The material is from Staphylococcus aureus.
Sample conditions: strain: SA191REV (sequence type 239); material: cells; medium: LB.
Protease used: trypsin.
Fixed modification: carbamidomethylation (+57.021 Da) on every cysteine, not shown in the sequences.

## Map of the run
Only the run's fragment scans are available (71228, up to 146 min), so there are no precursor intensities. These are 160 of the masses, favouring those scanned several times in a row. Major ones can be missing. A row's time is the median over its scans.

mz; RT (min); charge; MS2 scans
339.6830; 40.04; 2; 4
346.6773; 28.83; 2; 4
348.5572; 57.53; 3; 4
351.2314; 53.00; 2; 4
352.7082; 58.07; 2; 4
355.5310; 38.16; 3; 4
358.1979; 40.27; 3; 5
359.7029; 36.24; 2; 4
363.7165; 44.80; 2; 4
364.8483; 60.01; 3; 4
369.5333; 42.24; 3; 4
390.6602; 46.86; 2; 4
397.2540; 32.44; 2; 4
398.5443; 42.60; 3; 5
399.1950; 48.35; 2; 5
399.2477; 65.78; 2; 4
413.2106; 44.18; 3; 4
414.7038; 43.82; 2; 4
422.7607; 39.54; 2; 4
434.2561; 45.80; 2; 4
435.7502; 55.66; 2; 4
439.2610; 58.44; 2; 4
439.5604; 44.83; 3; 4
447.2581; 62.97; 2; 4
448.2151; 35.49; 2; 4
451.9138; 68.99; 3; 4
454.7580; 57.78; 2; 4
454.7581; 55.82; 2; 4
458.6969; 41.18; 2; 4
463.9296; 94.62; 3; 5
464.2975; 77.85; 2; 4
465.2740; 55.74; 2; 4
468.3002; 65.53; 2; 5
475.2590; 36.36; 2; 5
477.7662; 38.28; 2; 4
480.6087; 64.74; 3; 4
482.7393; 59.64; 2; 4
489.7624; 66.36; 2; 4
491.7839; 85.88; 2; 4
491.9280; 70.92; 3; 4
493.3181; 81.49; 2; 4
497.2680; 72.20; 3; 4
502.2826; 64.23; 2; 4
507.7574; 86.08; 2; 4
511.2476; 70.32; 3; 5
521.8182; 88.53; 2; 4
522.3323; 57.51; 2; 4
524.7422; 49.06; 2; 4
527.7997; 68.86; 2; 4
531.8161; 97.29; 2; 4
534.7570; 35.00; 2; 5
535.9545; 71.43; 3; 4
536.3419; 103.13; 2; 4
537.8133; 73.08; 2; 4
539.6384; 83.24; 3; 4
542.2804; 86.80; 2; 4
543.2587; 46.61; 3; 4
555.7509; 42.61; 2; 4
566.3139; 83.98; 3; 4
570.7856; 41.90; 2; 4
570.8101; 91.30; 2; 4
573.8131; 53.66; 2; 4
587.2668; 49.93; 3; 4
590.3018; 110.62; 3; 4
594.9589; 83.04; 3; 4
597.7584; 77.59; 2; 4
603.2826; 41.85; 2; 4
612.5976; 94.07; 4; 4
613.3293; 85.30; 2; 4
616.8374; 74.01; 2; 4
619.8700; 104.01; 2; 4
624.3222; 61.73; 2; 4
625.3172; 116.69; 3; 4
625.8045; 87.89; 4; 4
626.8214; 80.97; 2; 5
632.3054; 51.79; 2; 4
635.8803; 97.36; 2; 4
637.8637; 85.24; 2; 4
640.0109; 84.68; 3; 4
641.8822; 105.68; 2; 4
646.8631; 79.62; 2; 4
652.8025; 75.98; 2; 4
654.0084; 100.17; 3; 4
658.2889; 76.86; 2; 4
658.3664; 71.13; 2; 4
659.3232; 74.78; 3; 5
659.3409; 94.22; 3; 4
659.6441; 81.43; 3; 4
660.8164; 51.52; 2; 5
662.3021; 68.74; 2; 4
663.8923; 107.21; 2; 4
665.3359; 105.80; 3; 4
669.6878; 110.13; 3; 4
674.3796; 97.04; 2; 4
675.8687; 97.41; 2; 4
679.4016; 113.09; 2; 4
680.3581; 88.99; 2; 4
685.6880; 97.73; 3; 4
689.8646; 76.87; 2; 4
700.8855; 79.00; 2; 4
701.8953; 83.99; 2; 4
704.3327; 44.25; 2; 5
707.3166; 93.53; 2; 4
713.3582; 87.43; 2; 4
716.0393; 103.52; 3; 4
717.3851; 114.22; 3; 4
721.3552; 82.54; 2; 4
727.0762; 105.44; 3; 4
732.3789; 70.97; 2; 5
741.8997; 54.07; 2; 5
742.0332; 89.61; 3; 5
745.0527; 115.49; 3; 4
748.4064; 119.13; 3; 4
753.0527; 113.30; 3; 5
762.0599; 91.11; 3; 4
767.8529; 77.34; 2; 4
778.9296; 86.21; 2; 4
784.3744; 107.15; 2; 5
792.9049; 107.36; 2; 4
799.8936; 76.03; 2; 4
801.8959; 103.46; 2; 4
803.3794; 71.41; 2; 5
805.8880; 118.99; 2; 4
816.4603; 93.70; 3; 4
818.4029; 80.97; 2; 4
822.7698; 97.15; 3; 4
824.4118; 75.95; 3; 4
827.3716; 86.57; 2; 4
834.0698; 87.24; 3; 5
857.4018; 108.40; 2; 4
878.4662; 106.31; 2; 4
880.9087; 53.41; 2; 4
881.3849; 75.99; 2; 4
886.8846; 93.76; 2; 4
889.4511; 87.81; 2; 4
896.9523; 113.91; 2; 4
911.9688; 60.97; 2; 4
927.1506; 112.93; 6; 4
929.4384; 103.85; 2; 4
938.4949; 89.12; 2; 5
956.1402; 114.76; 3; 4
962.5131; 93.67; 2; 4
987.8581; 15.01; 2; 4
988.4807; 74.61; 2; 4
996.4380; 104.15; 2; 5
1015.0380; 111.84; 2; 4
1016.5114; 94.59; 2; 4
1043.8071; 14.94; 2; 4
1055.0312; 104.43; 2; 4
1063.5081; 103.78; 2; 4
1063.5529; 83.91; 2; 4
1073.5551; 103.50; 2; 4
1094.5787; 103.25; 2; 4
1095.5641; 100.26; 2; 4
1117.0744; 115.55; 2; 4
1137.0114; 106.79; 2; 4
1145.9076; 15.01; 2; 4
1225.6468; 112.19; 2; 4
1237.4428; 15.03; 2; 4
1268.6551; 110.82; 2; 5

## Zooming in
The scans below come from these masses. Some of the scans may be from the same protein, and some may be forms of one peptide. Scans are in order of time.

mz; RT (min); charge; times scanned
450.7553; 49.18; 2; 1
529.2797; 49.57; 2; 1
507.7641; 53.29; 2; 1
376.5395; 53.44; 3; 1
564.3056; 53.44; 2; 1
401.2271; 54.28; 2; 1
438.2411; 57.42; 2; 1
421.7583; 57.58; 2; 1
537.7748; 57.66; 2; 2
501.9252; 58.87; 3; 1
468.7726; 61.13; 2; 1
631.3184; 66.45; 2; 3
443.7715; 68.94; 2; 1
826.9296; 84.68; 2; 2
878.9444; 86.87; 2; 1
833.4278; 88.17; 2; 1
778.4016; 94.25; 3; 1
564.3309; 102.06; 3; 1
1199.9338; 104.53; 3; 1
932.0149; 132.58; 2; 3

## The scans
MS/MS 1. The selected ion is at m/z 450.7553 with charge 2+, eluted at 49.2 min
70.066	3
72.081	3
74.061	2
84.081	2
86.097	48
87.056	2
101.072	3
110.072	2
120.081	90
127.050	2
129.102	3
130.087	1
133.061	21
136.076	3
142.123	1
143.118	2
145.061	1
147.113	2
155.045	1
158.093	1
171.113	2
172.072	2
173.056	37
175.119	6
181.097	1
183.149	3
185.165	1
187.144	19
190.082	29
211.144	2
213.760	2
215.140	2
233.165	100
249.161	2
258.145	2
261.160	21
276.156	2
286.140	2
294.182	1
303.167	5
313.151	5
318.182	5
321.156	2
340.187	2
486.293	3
Marked peaks: 70.066: P immonium; 74.061: a1; 84.081: K-NH3 immonium; 86.097: L/I immonium; 129.102: y1-H2O; 130.087: y1-NH3; 147.113: y1; 187.144: a2; 215.140: b2; 258.145: y2-H2O; 276.156: y2; 486.293: y4
Match: TIEAPIEK
How sure: near certain, 98%
Alternatives: nothing close

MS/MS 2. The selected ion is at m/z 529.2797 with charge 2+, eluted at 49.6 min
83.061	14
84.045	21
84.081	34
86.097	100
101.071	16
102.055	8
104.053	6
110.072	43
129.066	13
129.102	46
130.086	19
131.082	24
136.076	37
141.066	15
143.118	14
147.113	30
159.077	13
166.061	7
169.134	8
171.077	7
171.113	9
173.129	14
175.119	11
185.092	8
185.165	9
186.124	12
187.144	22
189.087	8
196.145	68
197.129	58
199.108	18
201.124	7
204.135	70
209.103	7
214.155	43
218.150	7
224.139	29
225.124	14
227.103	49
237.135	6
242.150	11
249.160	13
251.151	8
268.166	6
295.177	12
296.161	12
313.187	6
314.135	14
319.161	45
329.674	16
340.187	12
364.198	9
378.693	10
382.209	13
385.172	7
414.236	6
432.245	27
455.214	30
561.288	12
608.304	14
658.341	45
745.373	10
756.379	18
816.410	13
Marked peaks: 84.045: E-H2O immonium; 84.081: K-NH3 immonium; 86.097: L/I immonium; 101.071: a1; 102.055: E immonium; 129.102: y1-H2O; 130.086: y1-NH3; 131.082: int. AS-CO; 141.066: int. AS-H2O; 147.113: y1; 159.077: int. AS; 185.092: int. SP; 186.124: y2-H2O; 199.108: int. PE-CO; 204.135: y2; 214.155: a2; 224.139: b2-H2O; 225.124: b2-NH3; 227.103: int. PE; 242.150: b2; 295.177: b3-H2O; 296.161: b3-NH3; 313.187: b3; 314.135: int. SPE; 319.161: y3; 329.674: y6^2; 340.187: int. PEI; 382.209: b4-H2O; 385.172: int. ASPE; 414.236: y4-H2O; 432.245: y4; 455.214: int. PEID; 561.288: y5; 608.304: b6-H2O; 658.341: y6; 745.373: y7; 816.410: y8
Match: QLASPEIDGK
How sure: near certain, 99%
Alternatives: nothing close

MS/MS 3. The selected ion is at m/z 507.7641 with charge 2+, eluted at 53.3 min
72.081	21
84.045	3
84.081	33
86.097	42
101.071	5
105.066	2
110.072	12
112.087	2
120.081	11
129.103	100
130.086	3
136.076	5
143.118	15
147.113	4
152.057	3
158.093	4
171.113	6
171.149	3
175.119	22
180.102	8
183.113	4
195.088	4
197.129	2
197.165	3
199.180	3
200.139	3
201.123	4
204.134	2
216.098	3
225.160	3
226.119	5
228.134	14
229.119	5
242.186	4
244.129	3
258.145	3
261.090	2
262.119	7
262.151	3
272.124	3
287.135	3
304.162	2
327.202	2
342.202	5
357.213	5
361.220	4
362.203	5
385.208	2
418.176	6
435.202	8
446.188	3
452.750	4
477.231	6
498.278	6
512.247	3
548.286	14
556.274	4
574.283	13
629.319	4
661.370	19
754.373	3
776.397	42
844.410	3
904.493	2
Marked peaks: 72.081: V immonium; 84.045: Q-NH3 immonium; 86.097: L/I immonium; 101.071: Q immonium; 110.072: H immonium; 112.087: R-NH3 immonium; 143.118: a2; 158.093: y1-NH3; 171.113: b2; 175.119: y1; 258.145: b3; 262.151: y2; 361.220: y3; 498.278: y4; 629.319: y5; 844.410: y7
Match: GLSQMHVSR
How sure: very likely, 90%
Alternatives: nothing close

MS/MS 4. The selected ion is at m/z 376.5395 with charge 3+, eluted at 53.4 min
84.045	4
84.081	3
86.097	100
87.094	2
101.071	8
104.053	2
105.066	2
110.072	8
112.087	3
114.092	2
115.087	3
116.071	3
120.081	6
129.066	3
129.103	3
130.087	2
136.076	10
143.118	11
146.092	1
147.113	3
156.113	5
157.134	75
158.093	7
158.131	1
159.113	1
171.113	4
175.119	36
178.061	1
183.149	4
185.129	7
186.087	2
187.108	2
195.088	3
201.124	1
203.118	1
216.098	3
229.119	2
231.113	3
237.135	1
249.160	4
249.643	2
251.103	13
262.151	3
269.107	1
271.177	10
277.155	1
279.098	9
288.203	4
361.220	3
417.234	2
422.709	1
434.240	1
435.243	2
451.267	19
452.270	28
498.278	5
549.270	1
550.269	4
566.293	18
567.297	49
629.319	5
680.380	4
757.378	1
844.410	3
Compared with scan 3, the neutral mass is about 113.08 Da heavier. Recurring here: scan 3's y1, y2, y3, y4, y5 and y7.
Marked peaks: 84.045: Q-NH3 immonium; 86.097: L/I immonium; 101.071: Q immonium; 104.053: M immonium; 110.072: H immonium; 112.087: R-NH3 immonium; 143.118: a2; 158.093: y1-NH3; 171.113: b2; 175.119: y1; 249.643: y4^2; 262.151: y2; 361.220: y3; 422.709: y7^2; 498.278: y4; 629.319: y5; 757.378: y6; 844.410: y7
Match: IGLSQMHVSR
How sure: near certain, 99%
Alternatives: nothing close

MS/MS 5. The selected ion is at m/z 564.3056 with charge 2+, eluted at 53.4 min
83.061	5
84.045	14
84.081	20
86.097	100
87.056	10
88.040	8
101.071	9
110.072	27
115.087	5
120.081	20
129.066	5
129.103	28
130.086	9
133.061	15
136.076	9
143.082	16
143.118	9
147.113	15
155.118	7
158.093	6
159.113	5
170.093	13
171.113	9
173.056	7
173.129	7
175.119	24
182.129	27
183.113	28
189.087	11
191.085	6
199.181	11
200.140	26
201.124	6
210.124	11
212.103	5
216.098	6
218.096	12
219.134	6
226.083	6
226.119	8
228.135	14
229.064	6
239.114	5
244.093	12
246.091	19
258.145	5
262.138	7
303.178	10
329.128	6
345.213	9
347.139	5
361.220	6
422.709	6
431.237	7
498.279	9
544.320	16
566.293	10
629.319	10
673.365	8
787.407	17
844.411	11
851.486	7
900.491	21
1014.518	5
Same neutral mass as scan 4, in a different charge state and at about the same time. The peaks in common include scan 4's b2, y1, y3, y4, y5, y7 and y7^2.
Marked peaks: 84.045: Q-NH3 immonium; 86.097: L/I immonium; 101.071: Q immonium; 110.072: H immonium; 143.118: a2; 158.093: y1-NH3; 171.113: b2; 175.119: y1; 258.145: int. GLS; 329.128: int. SQM-H2O; 347.139: int. SQM; 361.220: y3; 422.709: y7^2; 498.279: y4; 629.319: y5; 844.411: y7; 1014.518: y9
Match: IGLSQMHVSR
How sure: near certain, 99%
Alternatives: nothing close

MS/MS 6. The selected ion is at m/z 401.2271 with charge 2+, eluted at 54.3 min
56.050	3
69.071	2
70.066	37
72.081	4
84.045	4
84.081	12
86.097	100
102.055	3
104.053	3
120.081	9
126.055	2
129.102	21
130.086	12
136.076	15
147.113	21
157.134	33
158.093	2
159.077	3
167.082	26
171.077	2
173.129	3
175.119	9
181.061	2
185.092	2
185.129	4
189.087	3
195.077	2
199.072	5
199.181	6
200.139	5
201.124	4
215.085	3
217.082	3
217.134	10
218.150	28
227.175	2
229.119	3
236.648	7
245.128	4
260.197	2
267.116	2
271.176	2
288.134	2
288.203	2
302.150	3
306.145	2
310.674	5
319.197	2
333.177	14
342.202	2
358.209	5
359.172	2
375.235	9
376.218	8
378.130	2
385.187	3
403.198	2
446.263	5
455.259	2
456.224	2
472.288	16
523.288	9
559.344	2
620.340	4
Marked peaks: 70.066: P immonium; 84.045: E-H2O immonium; 86.097: L/I immonium; 102.055: a1; 158.093: y1-NH3; 175.119: y1; 189.087: a2; 199.072: b2-H2O; 217.082: b2; 236.648: y4^2; 271.176: y2-NH3; 288.203: y2; 358.209: y3-NH3; 375.235: y3; 455.259: y4-NH3; 472.288: y4
Match: ESLPSIR
How sure: likely, 80%
Alternatives: nothing close

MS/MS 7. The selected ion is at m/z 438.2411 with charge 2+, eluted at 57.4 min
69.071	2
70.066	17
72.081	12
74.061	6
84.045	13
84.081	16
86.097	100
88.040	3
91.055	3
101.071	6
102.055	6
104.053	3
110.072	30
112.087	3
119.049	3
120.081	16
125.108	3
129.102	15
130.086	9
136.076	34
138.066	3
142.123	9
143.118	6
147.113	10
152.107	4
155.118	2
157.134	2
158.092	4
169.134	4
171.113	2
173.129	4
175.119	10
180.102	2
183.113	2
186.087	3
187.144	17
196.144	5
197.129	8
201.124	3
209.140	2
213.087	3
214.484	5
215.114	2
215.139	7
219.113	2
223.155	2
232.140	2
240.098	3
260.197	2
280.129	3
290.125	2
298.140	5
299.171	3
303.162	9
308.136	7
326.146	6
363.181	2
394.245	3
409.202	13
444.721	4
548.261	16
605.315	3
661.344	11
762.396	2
Marked peaks: 74.061: T immonium; 84.045: Q-NH3 immonium; 86.097: L/I immonium; 101.071: Q immonium; 104.053: M immonium; 112.087: R-NH3 immonium; 158.092: y1-NH3; 175.119: y1; 187.144: a2; 197.129: b2-H2O; 215.114: y2-NH3; 215.139: b2; 232.140: y2; 299.171: int. LGQ; 363.181: y3; 548.261: y5; 661.344: y6; 762.396: y7
Match: LTLGQMGR
How sure: near certain, 99%
Alternatives: nothing close

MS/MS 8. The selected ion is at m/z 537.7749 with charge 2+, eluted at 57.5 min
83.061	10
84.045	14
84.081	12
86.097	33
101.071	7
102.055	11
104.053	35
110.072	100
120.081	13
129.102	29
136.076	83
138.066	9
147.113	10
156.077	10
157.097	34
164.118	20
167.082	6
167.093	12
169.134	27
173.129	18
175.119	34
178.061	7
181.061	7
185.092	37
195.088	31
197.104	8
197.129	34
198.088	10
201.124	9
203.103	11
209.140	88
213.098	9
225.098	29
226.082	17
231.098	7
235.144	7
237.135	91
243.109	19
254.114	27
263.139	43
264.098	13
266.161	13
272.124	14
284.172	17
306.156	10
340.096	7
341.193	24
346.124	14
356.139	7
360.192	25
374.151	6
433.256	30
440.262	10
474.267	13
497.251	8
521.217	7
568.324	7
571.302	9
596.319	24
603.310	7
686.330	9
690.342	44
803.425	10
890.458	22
Marked peaks: 84.045: E-H2O immonium; 86.097: L/I immonium; 102.055: E immonium; 157.097: a2; 167.082: b2-H2O; 175.119: y1; 185.092: b2; 254.114: b3-H2O; 272.124: b3; 474.267: y4; 603.310: y5; 690.342: y6; 803.425: y7; 890.458: y8
Match: SPSISEIADR
How sure: near certain, 99%
Alternatives: nothing close
Likely co-fragmented peptide: HVPVYVTEDMVGHK (3+), giving 147.113: y1; 237.135: b2; 284.172: y2; 341.193: y3; 433.256: b4; 440.262: y4; 571.302: y5; 596.319: b5; 686.330: y6

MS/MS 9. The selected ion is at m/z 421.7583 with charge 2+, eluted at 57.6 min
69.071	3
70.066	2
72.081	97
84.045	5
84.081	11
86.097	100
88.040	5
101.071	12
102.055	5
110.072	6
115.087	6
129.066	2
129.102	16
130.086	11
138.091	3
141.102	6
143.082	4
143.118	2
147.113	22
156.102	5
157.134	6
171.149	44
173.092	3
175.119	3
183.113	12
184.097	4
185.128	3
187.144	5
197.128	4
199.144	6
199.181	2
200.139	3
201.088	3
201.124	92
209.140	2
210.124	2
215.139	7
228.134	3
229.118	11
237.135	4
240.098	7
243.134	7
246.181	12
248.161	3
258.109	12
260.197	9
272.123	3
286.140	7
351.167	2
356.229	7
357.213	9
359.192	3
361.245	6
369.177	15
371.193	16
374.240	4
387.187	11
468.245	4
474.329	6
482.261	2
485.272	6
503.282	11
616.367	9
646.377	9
Marked peaks: no ion series assigned
Match: not identified

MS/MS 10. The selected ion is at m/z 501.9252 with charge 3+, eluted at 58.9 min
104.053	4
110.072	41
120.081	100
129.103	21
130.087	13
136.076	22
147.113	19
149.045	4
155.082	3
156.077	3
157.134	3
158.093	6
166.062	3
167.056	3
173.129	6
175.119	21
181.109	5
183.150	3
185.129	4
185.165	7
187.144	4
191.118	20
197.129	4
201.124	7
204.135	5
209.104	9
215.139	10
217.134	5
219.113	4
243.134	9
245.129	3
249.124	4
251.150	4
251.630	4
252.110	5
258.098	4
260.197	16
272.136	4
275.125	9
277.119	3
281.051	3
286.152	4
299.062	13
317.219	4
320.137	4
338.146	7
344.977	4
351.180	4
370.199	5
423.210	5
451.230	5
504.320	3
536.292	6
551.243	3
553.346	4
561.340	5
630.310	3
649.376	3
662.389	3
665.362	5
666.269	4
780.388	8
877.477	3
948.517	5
Marked peaks: 110.072: H immonium; 120.081: F immonium; 129.103: y1-H2O; 130.087: y1-NH3; 147.113: y1; 155.082: int. GP; 181.109: int. AH-CO; 191.118: a2; 204.135: y3^2; 209.104: int. AH; 217.134: int. PF-CO; 219.113: b2; 245.129: int. PF; 249.124: int. FE-CO; 260.197: y2; 277.119: int. FE; 320.137: int. EAH-H2O; 338.146: int. EAH; 504.320: y4; 561.340: y5; 662.389: y6; 877.477: y8; 948.517: y9
Match: AFEAHASQTGPFLK
How sure: near certain, 99%
Alternatives: nothing close

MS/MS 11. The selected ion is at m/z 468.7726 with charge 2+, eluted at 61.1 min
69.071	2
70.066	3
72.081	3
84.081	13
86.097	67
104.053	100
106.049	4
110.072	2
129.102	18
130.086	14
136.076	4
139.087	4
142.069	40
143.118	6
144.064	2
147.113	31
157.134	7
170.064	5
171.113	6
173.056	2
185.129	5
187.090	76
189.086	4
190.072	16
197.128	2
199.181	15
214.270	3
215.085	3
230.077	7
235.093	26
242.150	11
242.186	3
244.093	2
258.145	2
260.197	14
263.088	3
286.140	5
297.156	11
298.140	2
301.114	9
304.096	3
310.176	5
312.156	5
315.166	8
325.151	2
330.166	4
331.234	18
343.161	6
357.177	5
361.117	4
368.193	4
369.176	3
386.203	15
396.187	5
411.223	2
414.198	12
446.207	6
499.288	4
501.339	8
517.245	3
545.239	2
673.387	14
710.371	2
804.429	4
Marked peaks: 84.081: K-NH3 immonium; 86.097: L/I immonium; 129.102: y1-H2O; 130.086: y1-NH3; 136.076: Y immonium; 147.113: y1; 199.181: a2; 310.176: y2; 312.156: int. IES-H2O; 330.166: int. IES; 710.371: y6
Match: LIESLAYK
How sure: very likely, 90%
Alternatives: nothing close

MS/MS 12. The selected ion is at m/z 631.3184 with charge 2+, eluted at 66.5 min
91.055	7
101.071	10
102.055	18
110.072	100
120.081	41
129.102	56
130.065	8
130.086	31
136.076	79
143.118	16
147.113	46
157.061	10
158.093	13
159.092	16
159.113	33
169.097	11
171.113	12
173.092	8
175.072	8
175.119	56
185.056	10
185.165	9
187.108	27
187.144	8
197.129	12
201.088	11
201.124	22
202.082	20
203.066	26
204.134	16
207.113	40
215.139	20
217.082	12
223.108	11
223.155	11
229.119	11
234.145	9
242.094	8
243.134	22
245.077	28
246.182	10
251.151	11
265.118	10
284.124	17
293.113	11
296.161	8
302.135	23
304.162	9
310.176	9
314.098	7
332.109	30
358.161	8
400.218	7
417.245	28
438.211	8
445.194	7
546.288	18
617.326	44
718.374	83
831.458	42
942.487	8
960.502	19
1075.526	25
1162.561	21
Marked peaks: 102.055: E immonium; 158.093: y1-NH3; 159.113: a2; 169.097: b2-H2O; 175.119: y1; 187.108: b2; 284.124: b3-H2O; 302.135: b3; 304.162: y2; 314.098: int. SDE-H2O; 332.109: int. SDE; 358.161: int. DEL; 400.218: y3-NH3; 417.245: y3; 445.194: int. SDEL; 546.288: y4; 617.326: y5; 718.374: y6; 831.458: y7; 942.487: y8-H2O; 960.502: y8; 1075.526: y9; 1162.561: y10
Match: VSDELTAELER
How sure: near certain, 99%
Alternatives: nothing close

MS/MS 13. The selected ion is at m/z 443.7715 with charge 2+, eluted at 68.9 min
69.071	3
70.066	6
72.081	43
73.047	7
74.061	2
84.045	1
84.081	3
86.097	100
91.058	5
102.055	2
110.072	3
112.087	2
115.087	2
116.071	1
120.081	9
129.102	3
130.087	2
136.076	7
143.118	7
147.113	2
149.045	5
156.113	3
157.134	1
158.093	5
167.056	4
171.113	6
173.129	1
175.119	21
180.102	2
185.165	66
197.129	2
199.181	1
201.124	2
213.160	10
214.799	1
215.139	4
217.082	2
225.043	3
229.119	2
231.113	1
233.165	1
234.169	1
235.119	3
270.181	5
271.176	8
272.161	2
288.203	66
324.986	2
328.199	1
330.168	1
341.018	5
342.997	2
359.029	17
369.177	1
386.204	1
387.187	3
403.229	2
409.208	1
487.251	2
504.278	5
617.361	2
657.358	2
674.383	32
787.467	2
Marked peaks: 72.081: V immonium; 74.061: T immonium; 86.097: L/I immonium; 112.087: R-NH3 immonium; 143.118: int. IG-CO; 158.093: y1-NH3; 171.113: int. IG; 175.119: y1; 185.165: a2; 197.129: int. IT-H2O; 201.124: int. DL-CO; 213.160: b2; 215.139: int. IT; 217.082: int. TD; 229.119: int. DL; 270.181: b3; 271.176: y2-NH3; 272.161: int. GIT; 288.203: y2; 330.168: int. ITD; 386.204: y3-NH3; 387.187: int. GITD; 403.229: y3; 487.251: y4-NH3; 504.278: y4; 617.361: y5; 657.358: y6-NH3; 674.383: y6; 787.467: y7
Match: VIGITDLR
How sure: near certain, 99%
Alternatives: nothing close

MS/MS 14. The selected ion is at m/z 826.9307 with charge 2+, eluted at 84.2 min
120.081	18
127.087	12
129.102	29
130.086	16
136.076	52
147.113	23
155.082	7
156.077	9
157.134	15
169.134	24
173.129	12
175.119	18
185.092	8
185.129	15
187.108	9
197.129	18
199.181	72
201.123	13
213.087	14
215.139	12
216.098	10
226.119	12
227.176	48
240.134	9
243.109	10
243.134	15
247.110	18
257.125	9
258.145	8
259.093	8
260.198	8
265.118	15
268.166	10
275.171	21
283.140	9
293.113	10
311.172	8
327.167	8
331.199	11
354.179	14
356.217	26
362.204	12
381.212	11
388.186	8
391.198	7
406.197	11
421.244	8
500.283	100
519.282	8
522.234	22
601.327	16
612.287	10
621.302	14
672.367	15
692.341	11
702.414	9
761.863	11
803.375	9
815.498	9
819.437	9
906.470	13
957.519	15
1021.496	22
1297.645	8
Marked peaks: 120.081: F immonium; 129.102: y1-H2O; 130.086: y1-NH3; 136.076: Y immonium; 147.113: y1; 199.181: a2; 201.123: y2-NH3; 215.139: int. IE-CO; 226.119: int. PQ; 227.176: b2; 243.134: int. IE; 257.125: int. QGA; 258.145: y3-NH3; 265.118: int. EY-CO; 275.171: y3; 283.140: int. PQG; 293.113: int. EY; 327.167: int. TPQ; 354.179: int. PQGA; 356.217: b3; 388.186: int. IEY-H2O; 406.197: int. IEY; 500.283: y5; 519.282: b4; 601.327: y6; 672.367: y7; 819.437: y8; 906.470: y9; 1021.496: y10; 1297.645: y12
Match: LIEYIDSFATPQGAK
How sure: near certain, 99%
Alternatives: nothing close

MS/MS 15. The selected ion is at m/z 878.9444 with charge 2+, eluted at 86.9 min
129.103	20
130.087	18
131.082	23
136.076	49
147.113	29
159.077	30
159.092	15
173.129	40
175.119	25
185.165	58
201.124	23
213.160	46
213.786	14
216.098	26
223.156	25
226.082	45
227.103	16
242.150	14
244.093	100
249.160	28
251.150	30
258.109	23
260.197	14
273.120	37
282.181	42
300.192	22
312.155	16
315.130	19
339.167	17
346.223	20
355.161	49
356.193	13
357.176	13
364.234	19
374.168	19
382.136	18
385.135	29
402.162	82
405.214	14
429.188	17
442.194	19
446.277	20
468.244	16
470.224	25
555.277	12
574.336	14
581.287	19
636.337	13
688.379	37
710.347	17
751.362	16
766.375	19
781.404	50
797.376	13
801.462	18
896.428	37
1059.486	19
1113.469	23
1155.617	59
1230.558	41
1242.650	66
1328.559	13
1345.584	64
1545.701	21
Marked peaks: 129.103: y1-H2O; 130.087: y1-NH3; 131.082: a2; 147.113: y1; 159.077: b2; 159.092: W immonium; 260.197: y2; 273.120: b3; 315.130: int. ANE; 339.167: int. NEI-H2O; 355.161: int. PEQ; 356.193: int. QIN; 357.176: int. NEI; 374.168: a4; 385.135: b4-NH3; 402.162: b4; 429.188: int. NQW; 442.194: int. SPEQ; 446.277: y3; 468.244: int. PEQI; 574.336: y4; 688.379: y5; 710.347: int. PEQINQ; 801.462: y6; 1155.617: y9; 1242.650: y10
Match: SANEISPEQINQWIK
How sure: near certain, 99%
Alternatives: nothing close

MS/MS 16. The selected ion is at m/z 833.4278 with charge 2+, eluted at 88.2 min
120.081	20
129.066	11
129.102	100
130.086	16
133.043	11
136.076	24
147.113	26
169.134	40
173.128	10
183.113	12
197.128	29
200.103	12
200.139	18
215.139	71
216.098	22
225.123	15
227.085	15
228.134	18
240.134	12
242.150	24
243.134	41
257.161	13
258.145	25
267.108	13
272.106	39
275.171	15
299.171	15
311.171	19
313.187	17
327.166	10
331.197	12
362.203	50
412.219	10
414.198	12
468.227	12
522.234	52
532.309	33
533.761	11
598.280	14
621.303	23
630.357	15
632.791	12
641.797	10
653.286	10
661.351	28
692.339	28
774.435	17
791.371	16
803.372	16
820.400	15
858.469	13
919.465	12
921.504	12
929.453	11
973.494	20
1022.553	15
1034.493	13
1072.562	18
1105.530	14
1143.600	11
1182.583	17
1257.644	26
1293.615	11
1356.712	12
Marked peaks: 120.081: F immonium; 129.102: y1-H2O; 130.086: y1-NH3; 133.043: C(cam) immonium; 147.113: y1; 215.139: a2; 225.123: b2-H2O; 243.134: b2; 257.161: y2-H2O; 258.145: y2-NH3; 275.171: y2; 362.203: y3; 522.234: int. CTFI; 532.309: y5; 661.351: y6; 774.435: y7; 921.504: y8; 1022.553: y9; 1182.583: y10; 1293.615: y11-NH3
Match: EIIQCTFIEGLSQK
How sure: near certain, 99%
Alternatives: nothing close

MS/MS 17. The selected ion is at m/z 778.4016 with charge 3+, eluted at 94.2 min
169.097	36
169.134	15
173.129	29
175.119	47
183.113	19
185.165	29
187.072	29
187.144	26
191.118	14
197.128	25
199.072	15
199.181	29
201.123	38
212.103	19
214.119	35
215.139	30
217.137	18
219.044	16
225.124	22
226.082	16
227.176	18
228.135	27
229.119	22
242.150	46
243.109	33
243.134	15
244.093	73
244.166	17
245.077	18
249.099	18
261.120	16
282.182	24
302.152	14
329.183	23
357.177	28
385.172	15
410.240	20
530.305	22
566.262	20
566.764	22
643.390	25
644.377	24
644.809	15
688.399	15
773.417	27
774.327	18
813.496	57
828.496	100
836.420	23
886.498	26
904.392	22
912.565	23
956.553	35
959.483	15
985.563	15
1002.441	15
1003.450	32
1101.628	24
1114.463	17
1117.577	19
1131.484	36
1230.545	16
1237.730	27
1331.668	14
Marked peaks: 175.119: y1; 530.305: y5; 643.390: y6; 813.496: y8; 904.392: b8; 912.565: y9
Match: GQSHHEDLVQ[Deamidated]VGMVGLIGAINR via the M+2 peak
How sure: likely, 80%
Alternatives: GQSHHEDLVQVGMVGLIGAINR via the M+3 peak, long shot, 10%
The 1 Da shift has two readings: isotope or deamidation.

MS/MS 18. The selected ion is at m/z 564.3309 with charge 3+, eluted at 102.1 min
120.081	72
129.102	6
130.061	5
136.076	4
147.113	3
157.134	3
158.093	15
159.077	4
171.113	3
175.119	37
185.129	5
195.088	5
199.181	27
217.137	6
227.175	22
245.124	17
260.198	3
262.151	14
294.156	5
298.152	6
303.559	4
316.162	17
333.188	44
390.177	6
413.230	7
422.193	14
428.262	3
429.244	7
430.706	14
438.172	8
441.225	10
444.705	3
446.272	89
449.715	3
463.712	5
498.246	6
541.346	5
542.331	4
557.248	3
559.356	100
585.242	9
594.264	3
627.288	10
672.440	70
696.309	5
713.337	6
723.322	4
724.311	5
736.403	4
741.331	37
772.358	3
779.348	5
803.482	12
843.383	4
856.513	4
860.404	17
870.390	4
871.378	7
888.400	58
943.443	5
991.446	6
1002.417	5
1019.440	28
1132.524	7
Marked peaks: no ion series assigned
Match: unassigned
Several fragments fit a peptide of similar m/z: FGVHGENFMILLASR (3+), giving 175.119: y1; 262.151: y2; 333.188: y3; 441.225: b4; 446.272: y4; 498.246: b5; 559.356: y5; 627.288: b6; 672.440: y6; 741.331: b7; 803.482: y7; 888.400: b8; 1019.440: b9; 1132.524: b10

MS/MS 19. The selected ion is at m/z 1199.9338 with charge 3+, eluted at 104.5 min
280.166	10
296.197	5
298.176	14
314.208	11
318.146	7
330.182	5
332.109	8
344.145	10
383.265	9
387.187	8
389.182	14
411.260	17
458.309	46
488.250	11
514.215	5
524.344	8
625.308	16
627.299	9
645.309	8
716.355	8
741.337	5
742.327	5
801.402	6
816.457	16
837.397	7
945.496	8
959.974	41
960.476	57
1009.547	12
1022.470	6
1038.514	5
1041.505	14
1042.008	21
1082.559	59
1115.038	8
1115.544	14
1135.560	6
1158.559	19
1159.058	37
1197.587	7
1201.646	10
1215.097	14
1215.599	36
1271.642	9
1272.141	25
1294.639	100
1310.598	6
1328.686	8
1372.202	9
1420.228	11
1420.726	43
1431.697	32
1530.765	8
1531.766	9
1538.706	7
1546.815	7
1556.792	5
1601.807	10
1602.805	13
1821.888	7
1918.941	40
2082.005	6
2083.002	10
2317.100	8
Marked peaks: 280.166: int. PSL-H2O; 296.197: b3-H2O; 298.176: int. PSL; 314.208: b3; 318.146: int. YPG; 332.109: int. DDT; 344.145: int. IDD; 389.182: int. PGYA; 411.260: int. PSLI; 458.309: y4; 488.250: int. PGYAV; 524.344: int. PSLII; 625.308: int. PGYAVH; 627.299: b6-H2O; 645.309: b6; 716.355: y13^2; 741.337: b7-H2O; 742.327: b7-NH3; 801.402: y15^2; 816.457: y8; 945.496: y9; 959.974: y18^2; 960.476: y18^2 M+1; 1038.514: b10-H2O; 1041.505: y19^2; 1042.008: y19^2 M+1; 1082.559: y10; 1115.038: y20^2; 1115.544: y20^2 M+1; 1158.559: y21^2; 1159.058: y21^2 M+1; 1197.587: y11; 1215.097: y22^2; 1215.599: y22^2 M+1; 1271.642: y23^2; 1272.141: y23^2 M+1; 1294.639: y12; 1420.228: y26^2; 1431.697: y13; 1530.765: y14; 1531.766: y14 M+1; 1601.807: y15; 1602.805: y15 M+1; 1821.888: y17; 1918.941: y18; 2082.005: y19; 2083.002: y19 M+1
Match: SLIDDTNPSLIISFYPGYAVHPDHEATADAVIR
How sure: near certain, 99%
Alternatives: nothing close

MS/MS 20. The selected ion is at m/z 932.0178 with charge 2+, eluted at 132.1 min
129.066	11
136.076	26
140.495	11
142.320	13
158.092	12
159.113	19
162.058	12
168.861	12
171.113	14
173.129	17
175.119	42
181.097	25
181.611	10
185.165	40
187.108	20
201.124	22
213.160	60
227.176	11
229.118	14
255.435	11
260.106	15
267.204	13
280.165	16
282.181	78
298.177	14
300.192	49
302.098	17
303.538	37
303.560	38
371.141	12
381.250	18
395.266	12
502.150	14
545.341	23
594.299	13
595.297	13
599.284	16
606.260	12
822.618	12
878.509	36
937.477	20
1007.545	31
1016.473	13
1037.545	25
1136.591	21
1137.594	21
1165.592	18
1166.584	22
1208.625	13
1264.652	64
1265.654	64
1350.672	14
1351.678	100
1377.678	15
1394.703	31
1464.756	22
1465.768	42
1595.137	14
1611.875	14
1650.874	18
Marked peaks: no ion series assigned
Match: none found

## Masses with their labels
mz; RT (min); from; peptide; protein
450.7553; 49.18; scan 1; TIEAPIEK; Activator of Hsp90 ATPase homologue 1/2-like C-terminal domain-containing protein (A0A0U1MSK2)
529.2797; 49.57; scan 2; QLASPEIDGK; mshB
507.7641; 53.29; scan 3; GLSQMHVSR; sigB
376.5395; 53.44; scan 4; IGLSQMHVSR; sigB
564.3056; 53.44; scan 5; IGLSQMHVSR; sigB
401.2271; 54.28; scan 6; ESLPSIR (uncertain); mshB, if the peptide is right
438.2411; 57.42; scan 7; LTLGQMGR; mshB
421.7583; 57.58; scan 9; no label; -
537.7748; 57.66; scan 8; SPSISEIADR; sigB
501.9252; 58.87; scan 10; AFEAHASQTGPFLK; mshB
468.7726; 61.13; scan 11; LIESLAYK; sigB
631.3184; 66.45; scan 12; VSDELTAELER; sigB
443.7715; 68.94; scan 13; VIGITDLR; mshB
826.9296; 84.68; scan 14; LIEYIDSFATPQGAK; Activator of Hsp90 ATPase homologue 1/2-like C-terminal domain-containing protein (A0A0U1MSK2)
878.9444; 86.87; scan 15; SANEISPEQINQWIK; sigB
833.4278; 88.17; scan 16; EIIQCTFIEGLSQK; sigB
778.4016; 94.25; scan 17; GQSHHEDLVQ[Deamidated]VGMVGLIGAINR via the M+2 peak (uncertain); sigB
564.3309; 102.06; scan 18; no label; -
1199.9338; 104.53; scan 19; SLIDDTNPSLIISFYPGYAVHPDHEATADAVIR; mshB
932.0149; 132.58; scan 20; no label; -

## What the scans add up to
- Scans 1 and 14: 2 peptides of Activator of Hsp90 ATPase homologue 1/2-like C-terminal domain-containing protein (BN1321_400053, A0A0U1MSK2). These scans cover residues 15-22 and 82-96 of its 155 residues.
- Scans 2, 7, 10, 13 and 19: 5 peptides of GlcNAc-PI de-N-acetylase family protein (mshB, A0A168LJU0). These scans cover residues 40-47, 74-81, 104-136 and 181-204 of its 221 residues. Scan 6 may belong here too.
- Scans 3, 4, 5, 8, 11, 12, 15, 16 and 17: 8 peptides of RNA polymerase sigma factor (sigB, Q6XZ84). These scans cover residues 7-21, 42-49, 53-74, 122-142, 213-226 and 232-241 of its 256 residues.